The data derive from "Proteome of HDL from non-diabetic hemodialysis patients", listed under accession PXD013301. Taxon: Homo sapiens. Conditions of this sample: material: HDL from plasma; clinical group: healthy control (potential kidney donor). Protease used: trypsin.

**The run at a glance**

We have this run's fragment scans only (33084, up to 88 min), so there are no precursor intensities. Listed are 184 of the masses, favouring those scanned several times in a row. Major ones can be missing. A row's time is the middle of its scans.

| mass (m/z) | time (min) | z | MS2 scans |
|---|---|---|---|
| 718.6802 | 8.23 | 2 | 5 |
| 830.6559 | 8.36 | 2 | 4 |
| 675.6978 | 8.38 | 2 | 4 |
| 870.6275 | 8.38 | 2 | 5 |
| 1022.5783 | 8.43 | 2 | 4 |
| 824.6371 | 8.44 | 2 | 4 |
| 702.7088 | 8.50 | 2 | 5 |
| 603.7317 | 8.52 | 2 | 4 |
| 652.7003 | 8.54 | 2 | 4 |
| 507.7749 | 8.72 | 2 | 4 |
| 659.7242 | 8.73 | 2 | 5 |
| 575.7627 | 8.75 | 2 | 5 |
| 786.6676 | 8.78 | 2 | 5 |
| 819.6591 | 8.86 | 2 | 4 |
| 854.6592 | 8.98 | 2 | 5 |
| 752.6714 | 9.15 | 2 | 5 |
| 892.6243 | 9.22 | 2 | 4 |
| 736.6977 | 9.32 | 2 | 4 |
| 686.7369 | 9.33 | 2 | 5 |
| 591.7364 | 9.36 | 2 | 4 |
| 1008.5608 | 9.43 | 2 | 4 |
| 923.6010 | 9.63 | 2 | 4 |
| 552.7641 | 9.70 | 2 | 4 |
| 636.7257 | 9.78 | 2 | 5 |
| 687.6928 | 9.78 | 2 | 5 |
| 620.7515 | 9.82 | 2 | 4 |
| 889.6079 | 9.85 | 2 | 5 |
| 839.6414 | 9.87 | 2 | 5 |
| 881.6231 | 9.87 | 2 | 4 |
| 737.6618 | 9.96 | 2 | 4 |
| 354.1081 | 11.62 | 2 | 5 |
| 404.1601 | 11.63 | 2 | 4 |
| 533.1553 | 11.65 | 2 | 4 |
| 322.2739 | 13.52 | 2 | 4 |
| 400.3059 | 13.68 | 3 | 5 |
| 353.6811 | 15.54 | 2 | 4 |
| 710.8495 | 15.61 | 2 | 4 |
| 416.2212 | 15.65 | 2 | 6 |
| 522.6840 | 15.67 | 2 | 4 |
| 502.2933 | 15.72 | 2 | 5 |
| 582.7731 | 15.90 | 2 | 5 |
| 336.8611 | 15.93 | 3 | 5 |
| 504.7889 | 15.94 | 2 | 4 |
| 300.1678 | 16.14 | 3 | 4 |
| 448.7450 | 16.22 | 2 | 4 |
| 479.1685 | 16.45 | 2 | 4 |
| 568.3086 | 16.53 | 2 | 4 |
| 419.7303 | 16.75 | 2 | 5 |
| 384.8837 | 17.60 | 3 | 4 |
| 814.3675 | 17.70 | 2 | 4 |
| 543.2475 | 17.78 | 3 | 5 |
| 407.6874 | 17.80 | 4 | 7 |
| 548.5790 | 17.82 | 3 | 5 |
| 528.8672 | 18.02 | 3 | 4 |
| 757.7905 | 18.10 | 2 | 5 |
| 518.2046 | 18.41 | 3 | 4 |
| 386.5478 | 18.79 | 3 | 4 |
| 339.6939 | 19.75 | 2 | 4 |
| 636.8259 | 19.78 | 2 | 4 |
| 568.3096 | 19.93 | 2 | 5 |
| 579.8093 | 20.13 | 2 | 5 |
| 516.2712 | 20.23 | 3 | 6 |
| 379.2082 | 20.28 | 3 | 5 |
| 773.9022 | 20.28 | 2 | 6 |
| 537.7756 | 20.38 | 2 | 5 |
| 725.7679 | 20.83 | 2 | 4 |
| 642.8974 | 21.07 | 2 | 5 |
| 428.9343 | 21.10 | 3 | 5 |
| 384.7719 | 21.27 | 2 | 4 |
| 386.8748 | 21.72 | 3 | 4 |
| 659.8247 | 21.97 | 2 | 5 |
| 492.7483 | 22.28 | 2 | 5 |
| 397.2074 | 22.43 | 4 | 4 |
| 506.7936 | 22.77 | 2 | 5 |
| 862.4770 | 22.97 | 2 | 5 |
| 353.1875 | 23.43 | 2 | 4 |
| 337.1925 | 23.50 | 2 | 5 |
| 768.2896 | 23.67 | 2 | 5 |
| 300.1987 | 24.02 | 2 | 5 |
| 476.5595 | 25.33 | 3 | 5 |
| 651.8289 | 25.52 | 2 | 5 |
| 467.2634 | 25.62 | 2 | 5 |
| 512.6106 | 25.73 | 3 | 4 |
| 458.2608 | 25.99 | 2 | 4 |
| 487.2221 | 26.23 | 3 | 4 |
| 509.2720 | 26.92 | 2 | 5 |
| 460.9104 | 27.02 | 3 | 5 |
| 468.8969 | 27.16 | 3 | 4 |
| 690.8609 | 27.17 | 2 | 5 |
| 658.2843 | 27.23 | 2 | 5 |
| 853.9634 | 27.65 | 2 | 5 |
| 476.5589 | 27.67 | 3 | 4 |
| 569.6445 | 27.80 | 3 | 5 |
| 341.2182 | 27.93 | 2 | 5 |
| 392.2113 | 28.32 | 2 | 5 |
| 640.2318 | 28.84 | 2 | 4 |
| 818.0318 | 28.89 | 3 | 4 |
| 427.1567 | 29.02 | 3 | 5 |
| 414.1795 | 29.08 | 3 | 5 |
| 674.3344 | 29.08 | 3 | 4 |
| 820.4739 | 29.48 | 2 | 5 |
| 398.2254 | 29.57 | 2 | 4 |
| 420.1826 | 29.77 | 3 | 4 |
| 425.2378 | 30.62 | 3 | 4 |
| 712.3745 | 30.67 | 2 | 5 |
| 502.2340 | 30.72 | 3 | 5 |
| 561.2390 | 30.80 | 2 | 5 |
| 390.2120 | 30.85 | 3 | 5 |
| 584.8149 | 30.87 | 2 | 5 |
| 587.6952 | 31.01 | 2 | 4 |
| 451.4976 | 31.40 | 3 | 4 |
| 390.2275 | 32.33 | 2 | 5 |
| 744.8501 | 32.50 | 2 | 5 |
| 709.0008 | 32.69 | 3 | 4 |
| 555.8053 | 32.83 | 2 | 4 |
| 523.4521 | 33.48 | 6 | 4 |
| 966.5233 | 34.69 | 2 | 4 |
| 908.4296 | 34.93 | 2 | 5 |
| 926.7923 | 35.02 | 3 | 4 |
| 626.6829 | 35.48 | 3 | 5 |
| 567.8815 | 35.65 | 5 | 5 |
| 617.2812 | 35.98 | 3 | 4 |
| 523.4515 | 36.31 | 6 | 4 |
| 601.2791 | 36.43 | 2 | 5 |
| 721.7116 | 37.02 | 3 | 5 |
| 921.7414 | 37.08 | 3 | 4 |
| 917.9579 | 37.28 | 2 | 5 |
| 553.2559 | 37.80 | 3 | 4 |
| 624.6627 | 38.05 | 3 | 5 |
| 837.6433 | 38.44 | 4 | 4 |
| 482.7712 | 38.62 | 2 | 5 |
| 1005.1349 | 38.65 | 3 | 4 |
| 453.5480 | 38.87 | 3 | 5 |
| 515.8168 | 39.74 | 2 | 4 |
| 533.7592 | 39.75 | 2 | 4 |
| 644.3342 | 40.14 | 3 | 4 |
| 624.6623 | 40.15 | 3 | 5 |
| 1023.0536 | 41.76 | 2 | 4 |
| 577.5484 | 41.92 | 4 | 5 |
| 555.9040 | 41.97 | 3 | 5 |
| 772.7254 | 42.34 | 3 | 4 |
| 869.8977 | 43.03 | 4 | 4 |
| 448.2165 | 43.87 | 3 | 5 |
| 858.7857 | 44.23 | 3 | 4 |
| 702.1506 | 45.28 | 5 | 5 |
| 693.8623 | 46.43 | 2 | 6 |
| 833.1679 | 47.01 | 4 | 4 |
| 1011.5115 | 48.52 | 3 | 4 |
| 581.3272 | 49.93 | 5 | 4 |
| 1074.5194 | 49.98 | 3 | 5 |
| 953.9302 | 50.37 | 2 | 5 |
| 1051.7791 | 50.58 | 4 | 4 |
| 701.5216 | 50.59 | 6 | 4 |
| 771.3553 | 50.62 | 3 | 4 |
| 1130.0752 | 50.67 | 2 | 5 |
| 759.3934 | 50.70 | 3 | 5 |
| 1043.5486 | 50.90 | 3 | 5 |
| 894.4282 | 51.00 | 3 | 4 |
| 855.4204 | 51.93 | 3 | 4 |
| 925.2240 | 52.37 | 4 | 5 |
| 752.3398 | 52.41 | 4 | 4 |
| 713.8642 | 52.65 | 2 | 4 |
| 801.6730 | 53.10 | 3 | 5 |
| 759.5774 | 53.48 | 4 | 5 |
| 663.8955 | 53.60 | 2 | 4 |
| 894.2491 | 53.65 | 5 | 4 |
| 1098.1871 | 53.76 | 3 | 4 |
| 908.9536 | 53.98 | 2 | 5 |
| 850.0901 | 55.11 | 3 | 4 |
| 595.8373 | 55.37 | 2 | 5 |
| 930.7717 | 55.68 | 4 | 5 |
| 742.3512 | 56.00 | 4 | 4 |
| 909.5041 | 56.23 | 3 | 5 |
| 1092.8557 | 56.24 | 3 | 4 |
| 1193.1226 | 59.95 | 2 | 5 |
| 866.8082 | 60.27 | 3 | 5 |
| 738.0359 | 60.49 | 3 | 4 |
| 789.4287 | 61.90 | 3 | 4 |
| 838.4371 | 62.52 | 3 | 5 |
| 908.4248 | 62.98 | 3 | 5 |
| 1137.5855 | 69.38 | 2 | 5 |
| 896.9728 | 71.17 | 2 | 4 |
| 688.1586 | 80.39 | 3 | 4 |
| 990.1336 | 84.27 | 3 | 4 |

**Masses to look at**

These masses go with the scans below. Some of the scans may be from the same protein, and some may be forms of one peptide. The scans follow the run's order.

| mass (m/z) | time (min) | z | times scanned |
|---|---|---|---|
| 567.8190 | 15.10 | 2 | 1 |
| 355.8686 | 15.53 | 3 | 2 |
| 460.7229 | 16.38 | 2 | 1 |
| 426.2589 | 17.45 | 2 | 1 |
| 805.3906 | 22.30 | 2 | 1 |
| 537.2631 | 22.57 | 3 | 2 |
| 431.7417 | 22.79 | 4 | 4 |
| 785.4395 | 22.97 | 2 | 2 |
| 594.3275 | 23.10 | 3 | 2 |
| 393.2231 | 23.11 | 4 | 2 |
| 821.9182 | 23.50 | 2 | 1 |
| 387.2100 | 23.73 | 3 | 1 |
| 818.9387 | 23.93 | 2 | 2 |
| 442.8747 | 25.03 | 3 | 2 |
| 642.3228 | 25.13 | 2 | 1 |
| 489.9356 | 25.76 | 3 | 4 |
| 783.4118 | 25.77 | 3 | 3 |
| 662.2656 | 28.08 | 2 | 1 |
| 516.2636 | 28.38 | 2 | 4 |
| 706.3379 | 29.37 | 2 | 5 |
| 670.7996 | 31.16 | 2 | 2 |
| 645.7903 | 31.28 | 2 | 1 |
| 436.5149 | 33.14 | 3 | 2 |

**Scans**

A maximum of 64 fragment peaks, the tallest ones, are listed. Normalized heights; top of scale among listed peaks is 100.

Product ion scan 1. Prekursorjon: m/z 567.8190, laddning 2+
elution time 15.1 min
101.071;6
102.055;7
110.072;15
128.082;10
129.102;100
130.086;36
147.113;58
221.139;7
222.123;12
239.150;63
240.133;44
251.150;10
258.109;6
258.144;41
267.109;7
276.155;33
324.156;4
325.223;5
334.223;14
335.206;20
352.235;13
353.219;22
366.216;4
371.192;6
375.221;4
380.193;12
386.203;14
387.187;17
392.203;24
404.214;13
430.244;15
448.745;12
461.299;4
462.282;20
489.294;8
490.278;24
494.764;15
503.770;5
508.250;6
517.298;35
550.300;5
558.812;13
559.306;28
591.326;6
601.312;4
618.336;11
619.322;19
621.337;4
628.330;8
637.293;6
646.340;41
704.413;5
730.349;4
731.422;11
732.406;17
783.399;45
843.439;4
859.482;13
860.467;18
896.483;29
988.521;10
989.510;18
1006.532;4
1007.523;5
Best match: unidentified

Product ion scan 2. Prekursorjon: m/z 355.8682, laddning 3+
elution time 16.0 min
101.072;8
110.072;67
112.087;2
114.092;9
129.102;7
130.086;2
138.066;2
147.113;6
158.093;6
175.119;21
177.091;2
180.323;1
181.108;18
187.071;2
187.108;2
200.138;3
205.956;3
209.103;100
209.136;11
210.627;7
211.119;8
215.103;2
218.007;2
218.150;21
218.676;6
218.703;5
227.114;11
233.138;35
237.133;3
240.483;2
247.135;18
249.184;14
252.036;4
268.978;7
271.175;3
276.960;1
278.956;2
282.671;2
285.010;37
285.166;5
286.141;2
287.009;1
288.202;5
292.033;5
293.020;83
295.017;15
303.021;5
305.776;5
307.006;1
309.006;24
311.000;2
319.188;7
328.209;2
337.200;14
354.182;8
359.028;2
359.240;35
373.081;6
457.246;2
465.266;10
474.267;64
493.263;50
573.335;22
Best match: ARAH[Carbamidomethyl]VDALR [about even] or [Carbamidomethyl]-ARAHVDALR [less likely]
Source protein: Apolipoprotein A-I (APOA1, P02647), if the peptide is right
Peak identities for the first candidate: 110.072 [Imm-H], 474.267 [y4], 493.263 [b4], 359.240 [y3], 573.335 [y5], 175.119 [y1], 247.135 [b4^2+], 465.266 [a4], 211.119 [b2-17], 354.182 [b6^2+], 158.093 [y1-17], 288.202 [y2], 271.175 [y2-17], 286.141 [int VDA], 112.087 [Imm-R-17]

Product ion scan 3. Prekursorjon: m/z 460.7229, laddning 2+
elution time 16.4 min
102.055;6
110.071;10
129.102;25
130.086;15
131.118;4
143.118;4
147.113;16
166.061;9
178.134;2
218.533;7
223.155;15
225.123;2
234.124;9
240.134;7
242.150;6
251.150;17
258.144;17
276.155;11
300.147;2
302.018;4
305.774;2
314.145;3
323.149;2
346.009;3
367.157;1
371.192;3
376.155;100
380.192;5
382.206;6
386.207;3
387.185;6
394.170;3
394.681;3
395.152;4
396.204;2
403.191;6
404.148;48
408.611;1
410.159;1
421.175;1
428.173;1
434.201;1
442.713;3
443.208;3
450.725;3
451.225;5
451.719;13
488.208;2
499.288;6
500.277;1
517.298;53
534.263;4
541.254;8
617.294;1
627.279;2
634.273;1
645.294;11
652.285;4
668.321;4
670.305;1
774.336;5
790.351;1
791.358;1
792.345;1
Best match: LHELQEK with an aluminium ion in place of three protons (+23.958 Da); the site is not settled [highly likely]
Source protein: Apolipoprotein A-I (APOA1, P02647)
Peak identities: 376.155 [a3], 517.298 [y4], 404.148 [b3], 129.102 [y1-18], 258.144 [y2-18], 251.150 [b2], 147.113 [y1], 223.155 [a2], 130.086 [y1-17], 451.719 [precursor-18^2+], 645.294 [b5], 276.155 [y2], 110.071 [Imm-H], 102.055 [Imm-E], 387.185 [y3-17], 242.150 [int LQ], 499.288 [y4-18], 774.336 [b6], 652.285 [y5-18], 395.152 [int E[Cation:Al]LQ], 371.192 [int LQE], 314.145 [b5-18^2+], 386.207 [y3-18], 627.279 [b5-18], 323.149 [b5^2+], 670.305 [y5], 617.294 [a5]

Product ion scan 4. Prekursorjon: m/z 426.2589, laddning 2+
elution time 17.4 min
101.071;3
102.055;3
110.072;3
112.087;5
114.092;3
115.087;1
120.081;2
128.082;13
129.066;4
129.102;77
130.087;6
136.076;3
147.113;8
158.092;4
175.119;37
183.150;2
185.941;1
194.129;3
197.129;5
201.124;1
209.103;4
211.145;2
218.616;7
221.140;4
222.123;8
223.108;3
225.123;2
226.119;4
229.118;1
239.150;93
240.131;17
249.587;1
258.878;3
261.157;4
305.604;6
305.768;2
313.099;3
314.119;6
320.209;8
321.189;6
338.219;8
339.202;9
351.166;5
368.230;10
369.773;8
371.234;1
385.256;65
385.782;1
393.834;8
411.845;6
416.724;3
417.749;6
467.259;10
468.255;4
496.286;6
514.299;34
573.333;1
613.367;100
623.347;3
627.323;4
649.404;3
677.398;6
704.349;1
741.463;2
Best match: unassigned

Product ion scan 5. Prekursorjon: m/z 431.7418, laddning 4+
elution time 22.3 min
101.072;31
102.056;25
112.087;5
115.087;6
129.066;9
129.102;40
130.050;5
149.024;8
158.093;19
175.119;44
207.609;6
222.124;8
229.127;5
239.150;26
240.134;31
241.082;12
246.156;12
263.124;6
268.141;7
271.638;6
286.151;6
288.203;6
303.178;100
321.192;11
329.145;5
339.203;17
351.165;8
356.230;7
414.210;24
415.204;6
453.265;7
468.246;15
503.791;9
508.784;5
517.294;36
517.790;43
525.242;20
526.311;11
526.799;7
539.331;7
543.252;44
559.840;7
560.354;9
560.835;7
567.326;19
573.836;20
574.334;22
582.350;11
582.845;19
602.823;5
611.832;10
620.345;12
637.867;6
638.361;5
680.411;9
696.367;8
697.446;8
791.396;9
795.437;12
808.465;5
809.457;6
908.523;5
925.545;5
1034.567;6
Best match: QKVEPLRAELQEGAR [highly likely]
Source protein: Apolipoprotein A-I (APOA1, P02647)
Peak identities: 303.178 [y3], 543.252 [y5-17], 175.119 [y1], 517.790 [b9-17^2+], 517.294 [b9-18^2+], 240.134 [b2-17], 101.072 [a1], 239.150 [b2-18], 102.056 [Imm-E], 414.210 [y4-18], 574.334 [b10-17^2+], 573.836 [b10-18^2+], 567.326 [int PLRAE], 582.845 [b10^2+], 158.093 [y1-17], 339.203 [b3-17], 468.246 [b4-17], 246.156 [y2], 620.345 [y11^2+], 611.832 [y11-17^2+], 129.066 [int GA], 680.411 [int PLRAEL], 453.265 [b8-17^2+], 356.230 [b3], 271.638 [y5-18^2+], 286.151 [y3-17], 637.867 [b11-18^2+], 1034.567 [b9-17], 207.609 [y4-18^2+], 112.087 [Imm-R-17], 229.127 [y2-17], 638.361 [b11-17^2+]

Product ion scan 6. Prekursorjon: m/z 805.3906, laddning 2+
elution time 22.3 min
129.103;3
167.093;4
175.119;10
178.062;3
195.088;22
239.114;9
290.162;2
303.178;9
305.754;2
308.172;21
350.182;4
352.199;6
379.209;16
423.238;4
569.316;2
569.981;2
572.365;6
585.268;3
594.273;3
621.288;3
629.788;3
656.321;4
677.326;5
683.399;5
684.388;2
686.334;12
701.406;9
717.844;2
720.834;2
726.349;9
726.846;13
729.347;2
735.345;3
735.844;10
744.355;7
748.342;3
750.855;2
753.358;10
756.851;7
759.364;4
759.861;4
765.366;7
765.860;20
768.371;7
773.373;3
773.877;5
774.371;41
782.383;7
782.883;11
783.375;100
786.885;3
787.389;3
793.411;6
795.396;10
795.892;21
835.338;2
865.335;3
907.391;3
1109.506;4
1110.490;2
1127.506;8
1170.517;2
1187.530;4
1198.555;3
Best match: THLAPYSDELRQR + an aluminium ion in place of three protons (+23.958 Da) (site open) [highly likely]
Source protein: Apolipoprotein A-I (APOA1, P02647)
Peak identities: 686.334 [y11^2+], 175.119 [y1], 303.178 [y2], 239.114 [b2], 701.406 [y5], 352.199 [b3], 572.365 [y4], 683.399 [y5-18], 677.326 [y11-18^2+], 1187.530 [y9], 423.238 [b4], 629.788 [y10^2+], 594.273 [y9^2+], 585.268 [y9-18^2+], 1170.517 [y9-17]

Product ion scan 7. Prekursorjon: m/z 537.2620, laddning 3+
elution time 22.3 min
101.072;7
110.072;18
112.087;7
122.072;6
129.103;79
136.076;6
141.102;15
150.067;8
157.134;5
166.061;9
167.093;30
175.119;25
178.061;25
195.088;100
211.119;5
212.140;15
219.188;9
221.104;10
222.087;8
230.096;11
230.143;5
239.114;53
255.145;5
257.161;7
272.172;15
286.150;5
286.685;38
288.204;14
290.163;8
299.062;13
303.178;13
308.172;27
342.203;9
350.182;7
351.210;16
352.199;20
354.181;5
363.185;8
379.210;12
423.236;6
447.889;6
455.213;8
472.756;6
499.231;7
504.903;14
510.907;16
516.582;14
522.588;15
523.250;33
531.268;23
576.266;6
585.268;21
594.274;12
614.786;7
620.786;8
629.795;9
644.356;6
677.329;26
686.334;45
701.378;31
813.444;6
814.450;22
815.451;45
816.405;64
The same neutral mass as scan 6, at another charge and at about the same time. The peaks in common include scan 6's b2, b3, b4, y1, y2, y9^2+, y10^2+ and y11^2+.
Best match: THLAPYSDELRQR with an aluminium ion in place of three protons (+23.958 Da) (unlocalised) [highly likely]
Source protein: Apolipoprotein A-I (APOA1, P02647)
Peak identities: 239.114 [b2], 686.334 [y11^2+], 286.685 [y4^2+], 677.329 [y11-18^2+], 175.119 [y1], 585.268 [y9-18^2+], 352.199 [b3], 110.072 [Imm-H], 351.210 [y5^2+], 303.178 [y2], 594.274 [y9^2+], 221.104 [b2-18], 629.795 [y10^2+], 342.203 [y5-18^2+], 620.786 [y10-18^2+], 455.213 [y7-18^2+], 101.072 [Imm-Q], 112.087 [Imm-R-17], 423.236 [b4], 136.076 [Imm-Y], 211.119 [a2], 286.150 [y2-17], 230.143 [y3^2+]

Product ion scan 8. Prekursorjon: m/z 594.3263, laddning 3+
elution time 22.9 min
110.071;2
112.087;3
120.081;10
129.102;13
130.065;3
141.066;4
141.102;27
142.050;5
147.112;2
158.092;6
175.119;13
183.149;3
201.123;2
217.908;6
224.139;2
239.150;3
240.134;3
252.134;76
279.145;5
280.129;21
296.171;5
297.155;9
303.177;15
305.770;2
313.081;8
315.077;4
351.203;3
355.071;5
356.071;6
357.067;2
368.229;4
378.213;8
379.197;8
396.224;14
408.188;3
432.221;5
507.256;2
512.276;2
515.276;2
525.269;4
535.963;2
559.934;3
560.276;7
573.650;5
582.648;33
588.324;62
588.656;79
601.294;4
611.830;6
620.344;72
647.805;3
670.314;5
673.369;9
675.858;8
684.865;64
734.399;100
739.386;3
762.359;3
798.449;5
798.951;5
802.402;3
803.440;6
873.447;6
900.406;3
Best match: [Carbamidomethyl]-QKVEPLRAELQEGAR [about even] or QK[Carbamidomethyl]VEPLRAELQEGAR [less likely]
Source protein: Apolipoprotein A-I (APOA1, P02647), if the peptide is right
Peak identities for the first candidate: 734.399 [y13^2+], 588.656 [precursor-17^3+], 620.344 [y11^2+], 684.865 [y12^2+], 588.324 [precursor-18^3+], 303.177 [y3], 396.224 [b3-17], 175.119 [y1], 297.155 [b2-17], 673.369 [y6], 675.858 [y12-18^2+], 560.276 [y5], 873.447 [y8], 158.092 [a1], 611.830 [y11-17^2+], 296.171 [b2-18], 432.221 [y4], 798.951 [y14^2+ iso1], 798.449 [y14^2+], 525.269 [b4-17], 112.087 [Imm-R-17], 802.402 [y7], 515.276 [y9^2+]

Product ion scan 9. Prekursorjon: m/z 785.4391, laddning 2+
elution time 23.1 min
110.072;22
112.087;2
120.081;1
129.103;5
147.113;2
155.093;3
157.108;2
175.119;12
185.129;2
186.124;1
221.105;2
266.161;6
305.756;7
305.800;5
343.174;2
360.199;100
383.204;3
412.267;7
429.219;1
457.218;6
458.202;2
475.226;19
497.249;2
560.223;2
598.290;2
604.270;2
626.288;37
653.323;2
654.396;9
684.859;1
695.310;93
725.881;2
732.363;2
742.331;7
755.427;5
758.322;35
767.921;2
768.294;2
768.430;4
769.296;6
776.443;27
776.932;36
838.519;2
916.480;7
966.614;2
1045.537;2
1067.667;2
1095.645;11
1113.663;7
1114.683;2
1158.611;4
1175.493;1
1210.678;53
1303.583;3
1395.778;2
Best match: LAARLEALKEN[Deamidated]GGAR [almost certain]
Source protein: Apolipoprotein A-I (APOA1, P02647)
Peak identities: 360.199 [y4], 1210.678 [b11], 776.932 [precursor-17^2+], 776.443 [precursor-18^2+], 475.226 [y5], 175.119 [y1], 1095.645 [b10], 654.396 [b6], 916.480 [y9], 412.267 [b4], 1158.611 [y11], 1395.778 [b14], 157.108 [y1-18], 604.270 [y6], 838.519 [b8], 966.614 [b9], 343.174 [y4-17], 732.363 [y7], 185.129 [b2], 112.087 [Imm-R-17], 1045.537 [y10], 458.202 [y5-17], 684.859 [y13-17^2+]

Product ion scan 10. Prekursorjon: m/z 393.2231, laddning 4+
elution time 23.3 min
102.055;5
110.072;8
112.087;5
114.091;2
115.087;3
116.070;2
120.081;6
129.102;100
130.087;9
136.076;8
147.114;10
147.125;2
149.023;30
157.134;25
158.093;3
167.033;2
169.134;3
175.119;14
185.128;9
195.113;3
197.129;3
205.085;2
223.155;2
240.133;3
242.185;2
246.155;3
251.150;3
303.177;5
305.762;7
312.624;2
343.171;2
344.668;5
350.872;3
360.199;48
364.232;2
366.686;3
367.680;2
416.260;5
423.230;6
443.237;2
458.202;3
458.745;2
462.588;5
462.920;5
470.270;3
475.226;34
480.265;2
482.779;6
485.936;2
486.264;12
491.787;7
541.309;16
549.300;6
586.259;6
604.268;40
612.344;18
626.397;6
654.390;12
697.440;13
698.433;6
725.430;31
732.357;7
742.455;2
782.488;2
Same neutral mass as scan 9, in a different charge state and at about the same time. The peaks in common include scan 9's b2, b6, y1, y4, y5, y6 and y7.
Best match: LAARLEALKEN[Deamidated]GGAR [almost certain]
Source protein: Apolipoprotein A-I (APOA1, P02647)
Peak identities: 360.199 [y4], 604.268 [y6], 475.226 [y5], 725.430 [b7], 157.134 [a2], 175.119 [y1], 697.440 [a7], 654.390 [b6], 486.264 [y14^3+], 185.128 [b2], 732.357 [y7], 423.230 [y8^2+], 626.397 [a6], 586.259 [y6-18], 462.920 [y13^3+ iso1], 112.087 [Imm-R-17], 303.177 [y3], 102.055 [Imm-E], 462.588 [y13^3+], 366.686 [y7^2+], 246.155 [y2], 458.202 [y5-17], 158.093 [y1-17], 470.270 [int ARLE], 343.171 [y4-17], 458.745 [y9^2+], 242.185 [int LK]

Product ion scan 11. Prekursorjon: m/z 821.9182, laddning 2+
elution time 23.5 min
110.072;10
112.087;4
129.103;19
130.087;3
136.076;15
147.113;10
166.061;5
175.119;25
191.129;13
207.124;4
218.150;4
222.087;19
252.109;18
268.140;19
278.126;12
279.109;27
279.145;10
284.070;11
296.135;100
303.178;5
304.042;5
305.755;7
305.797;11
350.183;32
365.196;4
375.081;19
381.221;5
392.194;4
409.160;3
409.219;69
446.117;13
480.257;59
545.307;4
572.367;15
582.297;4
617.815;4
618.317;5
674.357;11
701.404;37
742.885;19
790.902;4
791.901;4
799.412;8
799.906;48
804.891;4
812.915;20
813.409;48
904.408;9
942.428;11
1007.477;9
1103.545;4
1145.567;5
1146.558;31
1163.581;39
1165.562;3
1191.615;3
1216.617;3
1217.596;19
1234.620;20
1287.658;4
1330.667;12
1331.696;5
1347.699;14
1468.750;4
Against scan 6, this peptide measures about 33.06 Da heavier. The peaks in common include scan 6's y1, y2, y4 and y5.
Best match: [Carbamidomethyl]-THLAPYSDELRQR [highly likely]
Source protein: Apolipoprotein A-I (APOA1, P02647)
Peak identities: 296.135 [b2], 409.219 [b3], 480.257 [b4], 813.409 [precursor-17^2+], 1163.581 [y9], 701.404 [y5], 1146.558 [y9-17], 175.119 [y1], 1234.620 [y10], 812.915 [precursor-18^2+], 742.885 [y12^2+], 268.140 [a2], 1217.596 [y10-17], 572.367 [y4], 136.076 [Imm-Y], 1347.699 [y11], 1330.667 [y11-17], 278.126 [b2-18], 942.428 [b8], 674.357 [y11^2+], 110.072 [Imm-H], 799.412 [y6-17], 1145.567 [y9-18], 303.178 [y2], 618.317 [y10^2+ iso1], 381.221 [a3], 582.297 [y9^2+], 617.815 [y10^2+], 112.087 [Imm-R-17], 1216.617 [y10-18]

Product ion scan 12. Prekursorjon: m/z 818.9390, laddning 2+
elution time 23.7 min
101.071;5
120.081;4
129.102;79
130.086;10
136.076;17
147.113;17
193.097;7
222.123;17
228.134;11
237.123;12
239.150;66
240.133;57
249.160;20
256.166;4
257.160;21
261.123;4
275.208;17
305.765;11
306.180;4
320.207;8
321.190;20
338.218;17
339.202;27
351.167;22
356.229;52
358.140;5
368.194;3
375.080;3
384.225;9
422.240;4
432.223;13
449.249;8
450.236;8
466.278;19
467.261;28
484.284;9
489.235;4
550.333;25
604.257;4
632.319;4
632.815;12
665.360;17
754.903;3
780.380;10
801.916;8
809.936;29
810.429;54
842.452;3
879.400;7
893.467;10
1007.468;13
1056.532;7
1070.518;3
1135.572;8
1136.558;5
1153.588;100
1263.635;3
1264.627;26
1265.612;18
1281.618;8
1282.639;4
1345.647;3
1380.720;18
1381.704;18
Best match: [Carbamidomethyl]-AKVQPYLDDFQKK [more likely than not] or AK[Carbamidomethyl]VQPYLDDFQKK [less likely]
Source protein: Apolipoprotein A-I (APOA1, P02647)
Peak identities for the first candidate: 1153.588 [y9], 129.102 [y1-18], 239.150 [b2-18], 240.133 [b2-17], 810.429 [precursor-17^2+], 356.229 [b3], 809.936 [precursor-18^2+], 467.261 [b4-17], 339.202 [b3-17], 1264.627 [y10-17], 550.333 [y4], 257.160 [b2], 466.278 [b4-18], 1380.720 [y11], 147.113 [y1], 136.076 [Imm-Y], 665.360 [y5], 275.208 [y2], 338.218 [b3-18], 632.815 [y10-17^2+], 228.134 [int VQ], 780.380 [y6], 130.086 [y1-17], 893.467 [y7], 484.284 [b4], 1135.572 [y9-18], 1056.532 [y8], 101.071 [a1], 1136.558 [y9-17], 632.319 [y10-18^2+], 604.257 [int PYLDD], 489.235 [int PYLD], 261.123 [int PY], 120.081 [Imm-F], 1070.518 [b9-17], 1345.647 [b11-17], 754.903 [y12^2+], 1263.635 [y10-18]

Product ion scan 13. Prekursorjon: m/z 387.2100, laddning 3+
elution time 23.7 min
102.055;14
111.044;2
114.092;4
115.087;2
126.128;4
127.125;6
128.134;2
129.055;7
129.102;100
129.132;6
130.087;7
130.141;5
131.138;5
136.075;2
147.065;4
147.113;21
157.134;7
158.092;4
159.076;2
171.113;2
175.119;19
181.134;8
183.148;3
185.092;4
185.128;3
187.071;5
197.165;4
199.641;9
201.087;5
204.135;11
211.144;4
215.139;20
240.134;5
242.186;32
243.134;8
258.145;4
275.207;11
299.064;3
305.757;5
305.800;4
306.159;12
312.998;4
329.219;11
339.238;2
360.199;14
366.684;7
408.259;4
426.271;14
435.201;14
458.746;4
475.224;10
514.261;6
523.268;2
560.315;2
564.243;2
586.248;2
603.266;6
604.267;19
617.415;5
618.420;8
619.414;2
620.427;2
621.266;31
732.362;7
Best match: KLSPLGEEMR [almost certain]
Source protein: Apolipoprotein A-I (APOA1, P02647)
Peak identities: 242.186 [b2], 621.266 [y5], 175.119 [y1], 426.271 [b4], 102.055 [Imm-E], 435.201 [y3], 306.159 [y2], 329.219 [b3], 158.092 [y1-17], 408.259 [b4-18], 564.243 [y4]

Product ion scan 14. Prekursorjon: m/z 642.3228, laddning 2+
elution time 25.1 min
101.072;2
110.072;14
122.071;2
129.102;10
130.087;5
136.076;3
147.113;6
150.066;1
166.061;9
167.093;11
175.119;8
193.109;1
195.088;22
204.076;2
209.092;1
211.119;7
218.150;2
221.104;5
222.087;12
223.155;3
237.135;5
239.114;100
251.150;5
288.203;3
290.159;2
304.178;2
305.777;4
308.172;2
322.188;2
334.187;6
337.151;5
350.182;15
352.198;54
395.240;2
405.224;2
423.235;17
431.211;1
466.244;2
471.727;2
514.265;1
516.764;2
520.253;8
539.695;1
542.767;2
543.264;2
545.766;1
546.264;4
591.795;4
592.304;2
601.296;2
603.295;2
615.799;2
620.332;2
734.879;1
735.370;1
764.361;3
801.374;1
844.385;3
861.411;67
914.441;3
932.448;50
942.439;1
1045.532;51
Relative to scan 7, this peptide measures about 326.13 Da lighter. Recurring here: scan 7's b2, b3, b4 and y1. Shifted by that mass, divided by the ion's charge: scan 7's y9^2+ to 431.211 (y7^2+ here).
Best match: THLAPYSD[Dehydrated]ELR [about even] or THLAPYSDE[Dehydrated]LR [less likely]
Source protein: Apolipoprotein A-I (APOA1, P02647)
Peak identities for the first candidate: 239.114 [b2], 861.411 [y7], 352.198 [b3], 1045.532 [y9], 932.448 [y8], 423.235 [b4], 110.072 [Imm-H], 175.119 [y1], 211.119 [a2], 334.187 [b3-18], 251.150 [int HL], 221.104 [b2-18], 591.795 [y10^2+], 546.264 [b10-18^2+], 136.076 [Imm-Y], 223.155 [int HL-28], 844.385 [y7-17], 288.203 [y2], 764.361 [y6], 914.441 [y8-18], 322.188 [int HLA], 601.296 [y5], 405.224 [b4-18], 395.240 [a4], 431.211 [y7^2+], 514.265 [y4]

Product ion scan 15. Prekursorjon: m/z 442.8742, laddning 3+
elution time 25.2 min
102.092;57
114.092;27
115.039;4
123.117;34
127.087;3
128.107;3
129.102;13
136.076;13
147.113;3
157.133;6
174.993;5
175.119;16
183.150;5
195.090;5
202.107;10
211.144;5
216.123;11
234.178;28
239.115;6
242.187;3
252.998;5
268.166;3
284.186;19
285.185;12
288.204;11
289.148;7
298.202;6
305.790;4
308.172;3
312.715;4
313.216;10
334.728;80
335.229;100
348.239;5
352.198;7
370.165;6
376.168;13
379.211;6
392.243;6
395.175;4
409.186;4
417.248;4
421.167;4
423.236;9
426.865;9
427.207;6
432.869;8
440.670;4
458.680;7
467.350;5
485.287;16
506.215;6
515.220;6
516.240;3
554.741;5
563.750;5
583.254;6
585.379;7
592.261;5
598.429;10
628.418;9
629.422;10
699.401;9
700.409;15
Best match: LSPLGEEMRDR, carrying an aluminium ion in place of three protons (+23.958 Da) at an undetermined site [about even]
Source protein: Apolipoprotein A-I (APOA1, P02647), if the peptide is right
Peak identities: 175.119 [y1], 376.168 [y9^3+], 289.148 [y4^2+], 458.680 [y7^2+], 515.220 [y8^2+], 506.215 [y8-18^2+], 554.741 [y9-18^2+], 563.750 [y9^2+], 421.167 [y6-18^2+]

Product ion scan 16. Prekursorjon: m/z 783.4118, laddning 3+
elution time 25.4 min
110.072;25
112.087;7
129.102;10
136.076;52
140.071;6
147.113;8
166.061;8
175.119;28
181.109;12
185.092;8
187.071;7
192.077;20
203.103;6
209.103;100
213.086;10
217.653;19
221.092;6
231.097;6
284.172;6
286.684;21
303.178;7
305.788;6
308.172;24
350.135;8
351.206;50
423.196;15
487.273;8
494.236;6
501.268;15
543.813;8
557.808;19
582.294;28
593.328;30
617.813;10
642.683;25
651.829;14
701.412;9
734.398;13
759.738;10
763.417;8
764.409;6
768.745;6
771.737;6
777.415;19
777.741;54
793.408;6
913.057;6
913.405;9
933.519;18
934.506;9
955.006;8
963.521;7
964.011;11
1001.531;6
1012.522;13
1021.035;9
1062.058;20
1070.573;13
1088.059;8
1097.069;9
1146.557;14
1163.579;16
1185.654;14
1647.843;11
Compared with scan 11, the neutral mass is about 705.39 Da heavier. The peaks in common include scan 11's y1, y2, y5, y9, y9^2+ and y10^2+. Shifted by that mass: scan 11's b2 to 1001.531 (b9 here), b4 to 1185.654 (b11 here).
Best match: AHVDALRTHLAPYSDELRQR [almost certain]
Source protein: Apolipoprotein A-I (APOA1, P02647)
Peak identities: 209.103 [b2], 777.741 [precursor-17^3+], 136.076 [Imm-Y], 351.206 [y5^2+], 593.328 [b11^2+], 175.119 [y1], 582.294 [y9^2+], 110.072 [Imm-H], 308.172 [b3], 286.684 [y4^2+], 1062.058 [y18-17^2+], 777.415 [precursor-18^3+], 557.808 [b10^2+], 1163.579 [y9], 423.196 [b4], 501.268 [b9^2+], 1146.557 [y9-17], 1185.654 [b11], 1012.522 [y17-17^2+], 1070.573 [y18^2+], 181.109 [a2], 617.813 [y10^2+], 759.738 [y19^3+], 1021.035 [y17^2+], 701.412 [y5], 763.417 [b7], 955.006 [y16-17^2+], 303.178 [y2], 963.521 [y16^2+], 112.087 [Imm-R-17], 187.071 [int DA], 1001.531 [b9], 793.408 [y13^2+], 494.236 [b5]

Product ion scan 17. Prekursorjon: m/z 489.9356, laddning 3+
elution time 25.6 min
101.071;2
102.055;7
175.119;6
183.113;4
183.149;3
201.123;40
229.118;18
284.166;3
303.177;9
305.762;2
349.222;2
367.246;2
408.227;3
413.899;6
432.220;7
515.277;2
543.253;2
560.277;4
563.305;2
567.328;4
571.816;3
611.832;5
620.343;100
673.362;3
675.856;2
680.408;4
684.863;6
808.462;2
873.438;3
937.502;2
Against scan 5, this peptide measures about 256.15 Da lighter. Shared peaks include that scan's y1, y3 and y11^2+.
Best match: VEPLRAELQEGAR [almost certain]
Source protein: Apolipoprotein A-I (APOA1, P02647)
Peak identities: 620.343 [y11^2+], 201.123 [a2], 229.118 [b2], 303.177 [y3], 432.220 [y4], 102.055 [Imm-E], 684.863 [y12^2+], 175.119 [y1], 413.899 [y11^3+], 567.328 [int PLRAE], 560.277 [y5], 680.408 [int PLRAEL], 571.816 [y10^2+], 873.438 [y8], 673.362 [y6], 543.253 [y5-17], 675.856 [y12-18^2+], 515.277 [y9^2+], 367.246 [int PLR], 563.305 [y10-17^2+], 101.071 [Imm-Q]

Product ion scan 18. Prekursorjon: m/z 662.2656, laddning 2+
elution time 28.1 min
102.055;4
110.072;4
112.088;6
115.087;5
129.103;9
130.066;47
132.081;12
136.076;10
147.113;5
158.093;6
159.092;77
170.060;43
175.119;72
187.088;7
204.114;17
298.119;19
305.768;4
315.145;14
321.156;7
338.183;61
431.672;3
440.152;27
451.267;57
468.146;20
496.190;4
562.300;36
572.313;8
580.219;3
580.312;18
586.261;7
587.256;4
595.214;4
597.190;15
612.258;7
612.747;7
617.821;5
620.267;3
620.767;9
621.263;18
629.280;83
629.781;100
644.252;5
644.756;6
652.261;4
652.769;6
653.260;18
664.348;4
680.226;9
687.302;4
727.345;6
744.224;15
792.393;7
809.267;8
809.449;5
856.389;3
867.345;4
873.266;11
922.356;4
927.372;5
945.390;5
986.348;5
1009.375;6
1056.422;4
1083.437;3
Best match: WQEEM[Oxidation]ELYR and an aluminium ion in place of three protons (+23.958 Da), position not fixed by the fragments [highly likely]
Source protein: Apolipoprotein A-I (APOA1, P02647)
Peak identities: 159.092 [Imm-W], 175.119 [y1], 338.183 [y2], 451.267 [y3], 562.300 [y4-18], 440.152 [a3], 468.146 [b3], 298.119 [b2-17], 653.260 [precursor-18^2+], 580.312 [y4], 744.224 [b5], 597.190 [b4], 315.145 [b2], 873.266 [b6], 136.076 [Imm-Y], 680.226 [b5-64], 809.267 [b6-64], 321.156 [y2-17], 792.393 [y6-64], 112.088 [Imm-R-17], 158.093 [y1-17], 727.345 [y5], 986.348 [b7], 945.390 [y7-64], 922.356 [b7-64], 102.055 [Imm-E], 496.190 [y7-18^2+], 856.389 [y6]

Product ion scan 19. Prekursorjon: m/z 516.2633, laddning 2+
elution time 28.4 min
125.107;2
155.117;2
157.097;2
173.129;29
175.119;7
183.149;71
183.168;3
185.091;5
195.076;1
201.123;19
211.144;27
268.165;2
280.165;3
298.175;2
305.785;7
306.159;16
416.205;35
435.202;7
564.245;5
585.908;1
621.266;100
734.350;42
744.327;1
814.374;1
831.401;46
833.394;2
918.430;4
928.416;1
Relative to scan 13, this peptide measures about 128.10 Da lighter. Shared peaks include that scan's y1, y2, y3, y4 and y5. Moved by the same mass: that scan's b3 to 201.123 (b2 here), b4 to 298.175 (b3 here).
Best match: LSPLGEEMR [almost certain]
Source protein: Apolipoprotein A-I (APOA1, P02647)
Peak identities: 621.266 [y5], 183.149 [int PL-28], 831.401 [y7], 734.350 [y6], 416.205 [y7^2+], 173.129 [a2], 211.144 [int PL], 201.123 [b2], 306.159 [y2], 435.202 [y3], 175.119 [y1], 564.245 [y4], 185.091 [int SP], 918.430 [y8], 280.165 [b3-18], 157.097 [int SP-28], 298.175 [b3], 268.165 [int PLG], 814.374 [y7-17]

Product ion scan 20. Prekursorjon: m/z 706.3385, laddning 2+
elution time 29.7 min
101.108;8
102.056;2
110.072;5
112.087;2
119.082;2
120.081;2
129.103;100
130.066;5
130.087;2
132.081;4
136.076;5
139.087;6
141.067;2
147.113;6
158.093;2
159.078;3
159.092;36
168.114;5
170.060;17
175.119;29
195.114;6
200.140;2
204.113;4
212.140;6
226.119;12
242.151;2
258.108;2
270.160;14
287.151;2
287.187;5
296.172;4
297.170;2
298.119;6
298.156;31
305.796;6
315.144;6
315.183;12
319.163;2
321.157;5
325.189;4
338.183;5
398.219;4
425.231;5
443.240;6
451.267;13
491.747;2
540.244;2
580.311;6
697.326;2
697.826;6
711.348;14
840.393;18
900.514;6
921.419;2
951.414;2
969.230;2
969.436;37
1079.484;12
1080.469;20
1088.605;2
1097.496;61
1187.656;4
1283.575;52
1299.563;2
Relative to scan 18, this peptide measures about 88.15 Da heavier. Shared peaks include that scan's y1, y2, y3 and y4.
Best match: KWQEEMELYR [almost certain]
Source protein: Apolipoprotein A-I (APOA1, P02647)
Peak identities: 1097.496 [y8], 1283.575 [y9], 969.436 [y7], 159.092 [Imm-W], 298.156 [b2-17], 175.119 [y1], 1080.469 [y8-17], 840.393 [y6], 711.348 [y5], 451.267 [y3], 1079.484 [y8-18], 315.183 [b2], 101.108 [a1], 315.144 [int WQ], 580.311 [y4], 443.240 [b3], 697.826 [precursor-17^2+], 287.187 [a2], 321.157 [y2-17], 425.231 [b3-18], 136.076 [Imm-Y], 338.183 [y2], 102.056 [Imm-E], 697.326 [precursor-18^2+], 540.244 [y8-18^2+], 112.087 [Imm-R-17], 297.170 [b2-18], 258.108 [int QE], 158.093 [y1-17], 287.151 [int WQ-28]

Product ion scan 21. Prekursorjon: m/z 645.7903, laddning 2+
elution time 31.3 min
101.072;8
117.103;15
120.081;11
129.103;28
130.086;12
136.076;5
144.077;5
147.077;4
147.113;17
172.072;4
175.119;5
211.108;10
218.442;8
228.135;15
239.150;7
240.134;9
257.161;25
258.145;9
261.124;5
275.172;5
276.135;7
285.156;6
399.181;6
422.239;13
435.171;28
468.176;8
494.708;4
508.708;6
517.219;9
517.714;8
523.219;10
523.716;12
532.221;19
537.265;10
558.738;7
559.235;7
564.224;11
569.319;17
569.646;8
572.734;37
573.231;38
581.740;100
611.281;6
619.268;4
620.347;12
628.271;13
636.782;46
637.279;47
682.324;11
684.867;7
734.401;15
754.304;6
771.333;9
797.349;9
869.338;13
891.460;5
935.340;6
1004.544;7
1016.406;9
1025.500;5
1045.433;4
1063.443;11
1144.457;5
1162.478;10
Best match: VQPYLDDFQK and a potassium ion in place of a proton (+37.956 Da), position not fixed by the fragments [highly likely]
Source protein: Apolipoprotein A-I (APOA1, P02647)
Peak identities: 637.279 [precursor-17^2+], 636.782 [precursor-18^2+], 129.103 [y1-18], 257.161 [y2-18], 532.221 [y8^2+], 147.113 [y1], 228.135 [b2], 422.239 [y3], 869.338 [b7], 130.086 [y1-17], 523.716 [y8-17^2+], 120.081 [Imm-F], 1063.443 [y8], 523.219 [y8-18^2+], 211.108 [b2-17], 537.265 [y4], 1016.406 [b8], 258.145 [y2-17], 101.072 [Imm-Q], 754.304 [b6], 275.172 [y2], 136.076 [Imm-Y], 1144.457 [b9], 1045.433 [y8-18]

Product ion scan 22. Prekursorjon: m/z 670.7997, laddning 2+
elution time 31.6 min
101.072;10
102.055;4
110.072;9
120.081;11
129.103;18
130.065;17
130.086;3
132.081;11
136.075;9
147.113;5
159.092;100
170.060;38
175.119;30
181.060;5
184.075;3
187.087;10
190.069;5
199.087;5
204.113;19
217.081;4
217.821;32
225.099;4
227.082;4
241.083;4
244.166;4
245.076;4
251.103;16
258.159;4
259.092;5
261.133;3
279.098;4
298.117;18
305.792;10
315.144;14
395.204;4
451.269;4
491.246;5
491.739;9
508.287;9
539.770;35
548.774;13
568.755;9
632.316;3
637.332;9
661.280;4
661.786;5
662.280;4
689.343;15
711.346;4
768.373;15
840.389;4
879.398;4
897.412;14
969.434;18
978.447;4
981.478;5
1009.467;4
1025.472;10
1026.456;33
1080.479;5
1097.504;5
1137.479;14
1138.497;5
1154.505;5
Best match: no confident match

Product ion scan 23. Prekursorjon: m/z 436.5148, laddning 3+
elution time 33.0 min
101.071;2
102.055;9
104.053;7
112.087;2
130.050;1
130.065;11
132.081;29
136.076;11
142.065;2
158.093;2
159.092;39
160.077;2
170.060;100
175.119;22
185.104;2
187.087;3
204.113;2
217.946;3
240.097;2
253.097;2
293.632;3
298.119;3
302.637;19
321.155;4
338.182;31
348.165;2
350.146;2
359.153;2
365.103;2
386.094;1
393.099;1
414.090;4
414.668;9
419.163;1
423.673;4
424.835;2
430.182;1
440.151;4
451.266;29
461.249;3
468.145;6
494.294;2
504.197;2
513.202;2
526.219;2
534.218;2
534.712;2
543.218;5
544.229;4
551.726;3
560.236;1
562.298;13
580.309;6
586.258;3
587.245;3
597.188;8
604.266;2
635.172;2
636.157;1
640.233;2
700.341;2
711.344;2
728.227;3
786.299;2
Best match: not identified

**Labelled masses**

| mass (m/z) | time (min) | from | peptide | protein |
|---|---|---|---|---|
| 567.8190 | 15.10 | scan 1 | unknown | - |
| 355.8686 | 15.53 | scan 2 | ARAH[Carbamidomethyl]VDALR (uncertain) | APOA1, if the peptide is right |
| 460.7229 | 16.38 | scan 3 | LHELQEK + an aluminium ion in place of three protons (+23.958 Da) (site open) | APOA1 |
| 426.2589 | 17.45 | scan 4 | unknown | - |
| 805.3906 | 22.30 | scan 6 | THLAPYSDELRQR, carrying an aluminium ion in place of three protons (+23.958 Da) at an undetermined site | APOA1 |
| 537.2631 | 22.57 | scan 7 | THLAPYSDELRQR with an aluminium ion in place of three protons (+23.958 Da) (unlocalised) | APOA1 |
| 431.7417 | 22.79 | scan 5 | QKVEPLRAELQEGAR | APOA1 |
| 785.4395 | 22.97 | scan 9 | LAARLEALKEN[Deamidated]GGAR | APOA1 |
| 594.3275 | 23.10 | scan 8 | [Carbamidomethyl]-QKVEPLRAELQEGAR (only a guess) | APOA1, if the peptide is right |
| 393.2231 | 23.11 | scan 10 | LAARLEALKEN[Deamidated]GGAR | APOA1 |
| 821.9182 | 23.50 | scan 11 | [Carbamidomethyl]-THLAPYSDELRQR | APOA1 |
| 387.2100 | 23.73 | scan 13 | KLSPLGEEMR | APOA1 |
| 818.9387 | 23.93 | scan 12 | [Carbamidomethyl]-AKVQPYLDDFQKK (site uncertain) | APOA1 |
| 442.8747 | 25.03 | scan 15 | LSPLGEEMRDR with an aluminium ion in place of three protons (+23.958 Da); the site is not settled (only a guess) | APOA1, if the peptide is right |
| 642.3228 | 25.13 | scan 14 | THLAPYSD[Dehydrated]ELR (site uncertain) | APOA1 |
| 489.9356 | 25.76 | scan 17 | VEPLRAELQEGAR | APOA1 |
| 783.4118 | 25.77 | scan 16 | AHVDALRTHLAPYSDELRQR | APOA1 |
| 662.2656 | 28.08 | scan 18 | WQEEM[Oxidation]ELYR with an aluminium ion in place of three protons (+23.958 Da); the site is not settled | APOA1 |
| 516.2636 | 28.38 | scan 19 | LSPLGEEMR | APOA1 |
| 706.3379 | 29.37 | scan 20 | KWQEEMELYR | APOA1 |
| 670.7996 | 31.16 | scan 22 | unknown | - |
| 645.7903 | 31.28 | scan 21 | VQPYLDDFQK and a potassium ion in place of a proton (+37.956 Da), position not fixed by the fragments | APOA1 |
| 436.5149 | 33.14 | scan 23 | unknown | - |

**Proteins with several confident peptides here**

- Scans 3, 5, 6, 7, 9, 10, 11, 12, 13, 14, 16, 17, 18, 19, 20 and 21: 13 peptides of Apolipoprotein A-I (APOA1, P02647). These scans cover residues 119-155, 158-173 and 178-212 of its 267 residues. Scans 2, 8 and 15 may belong here too.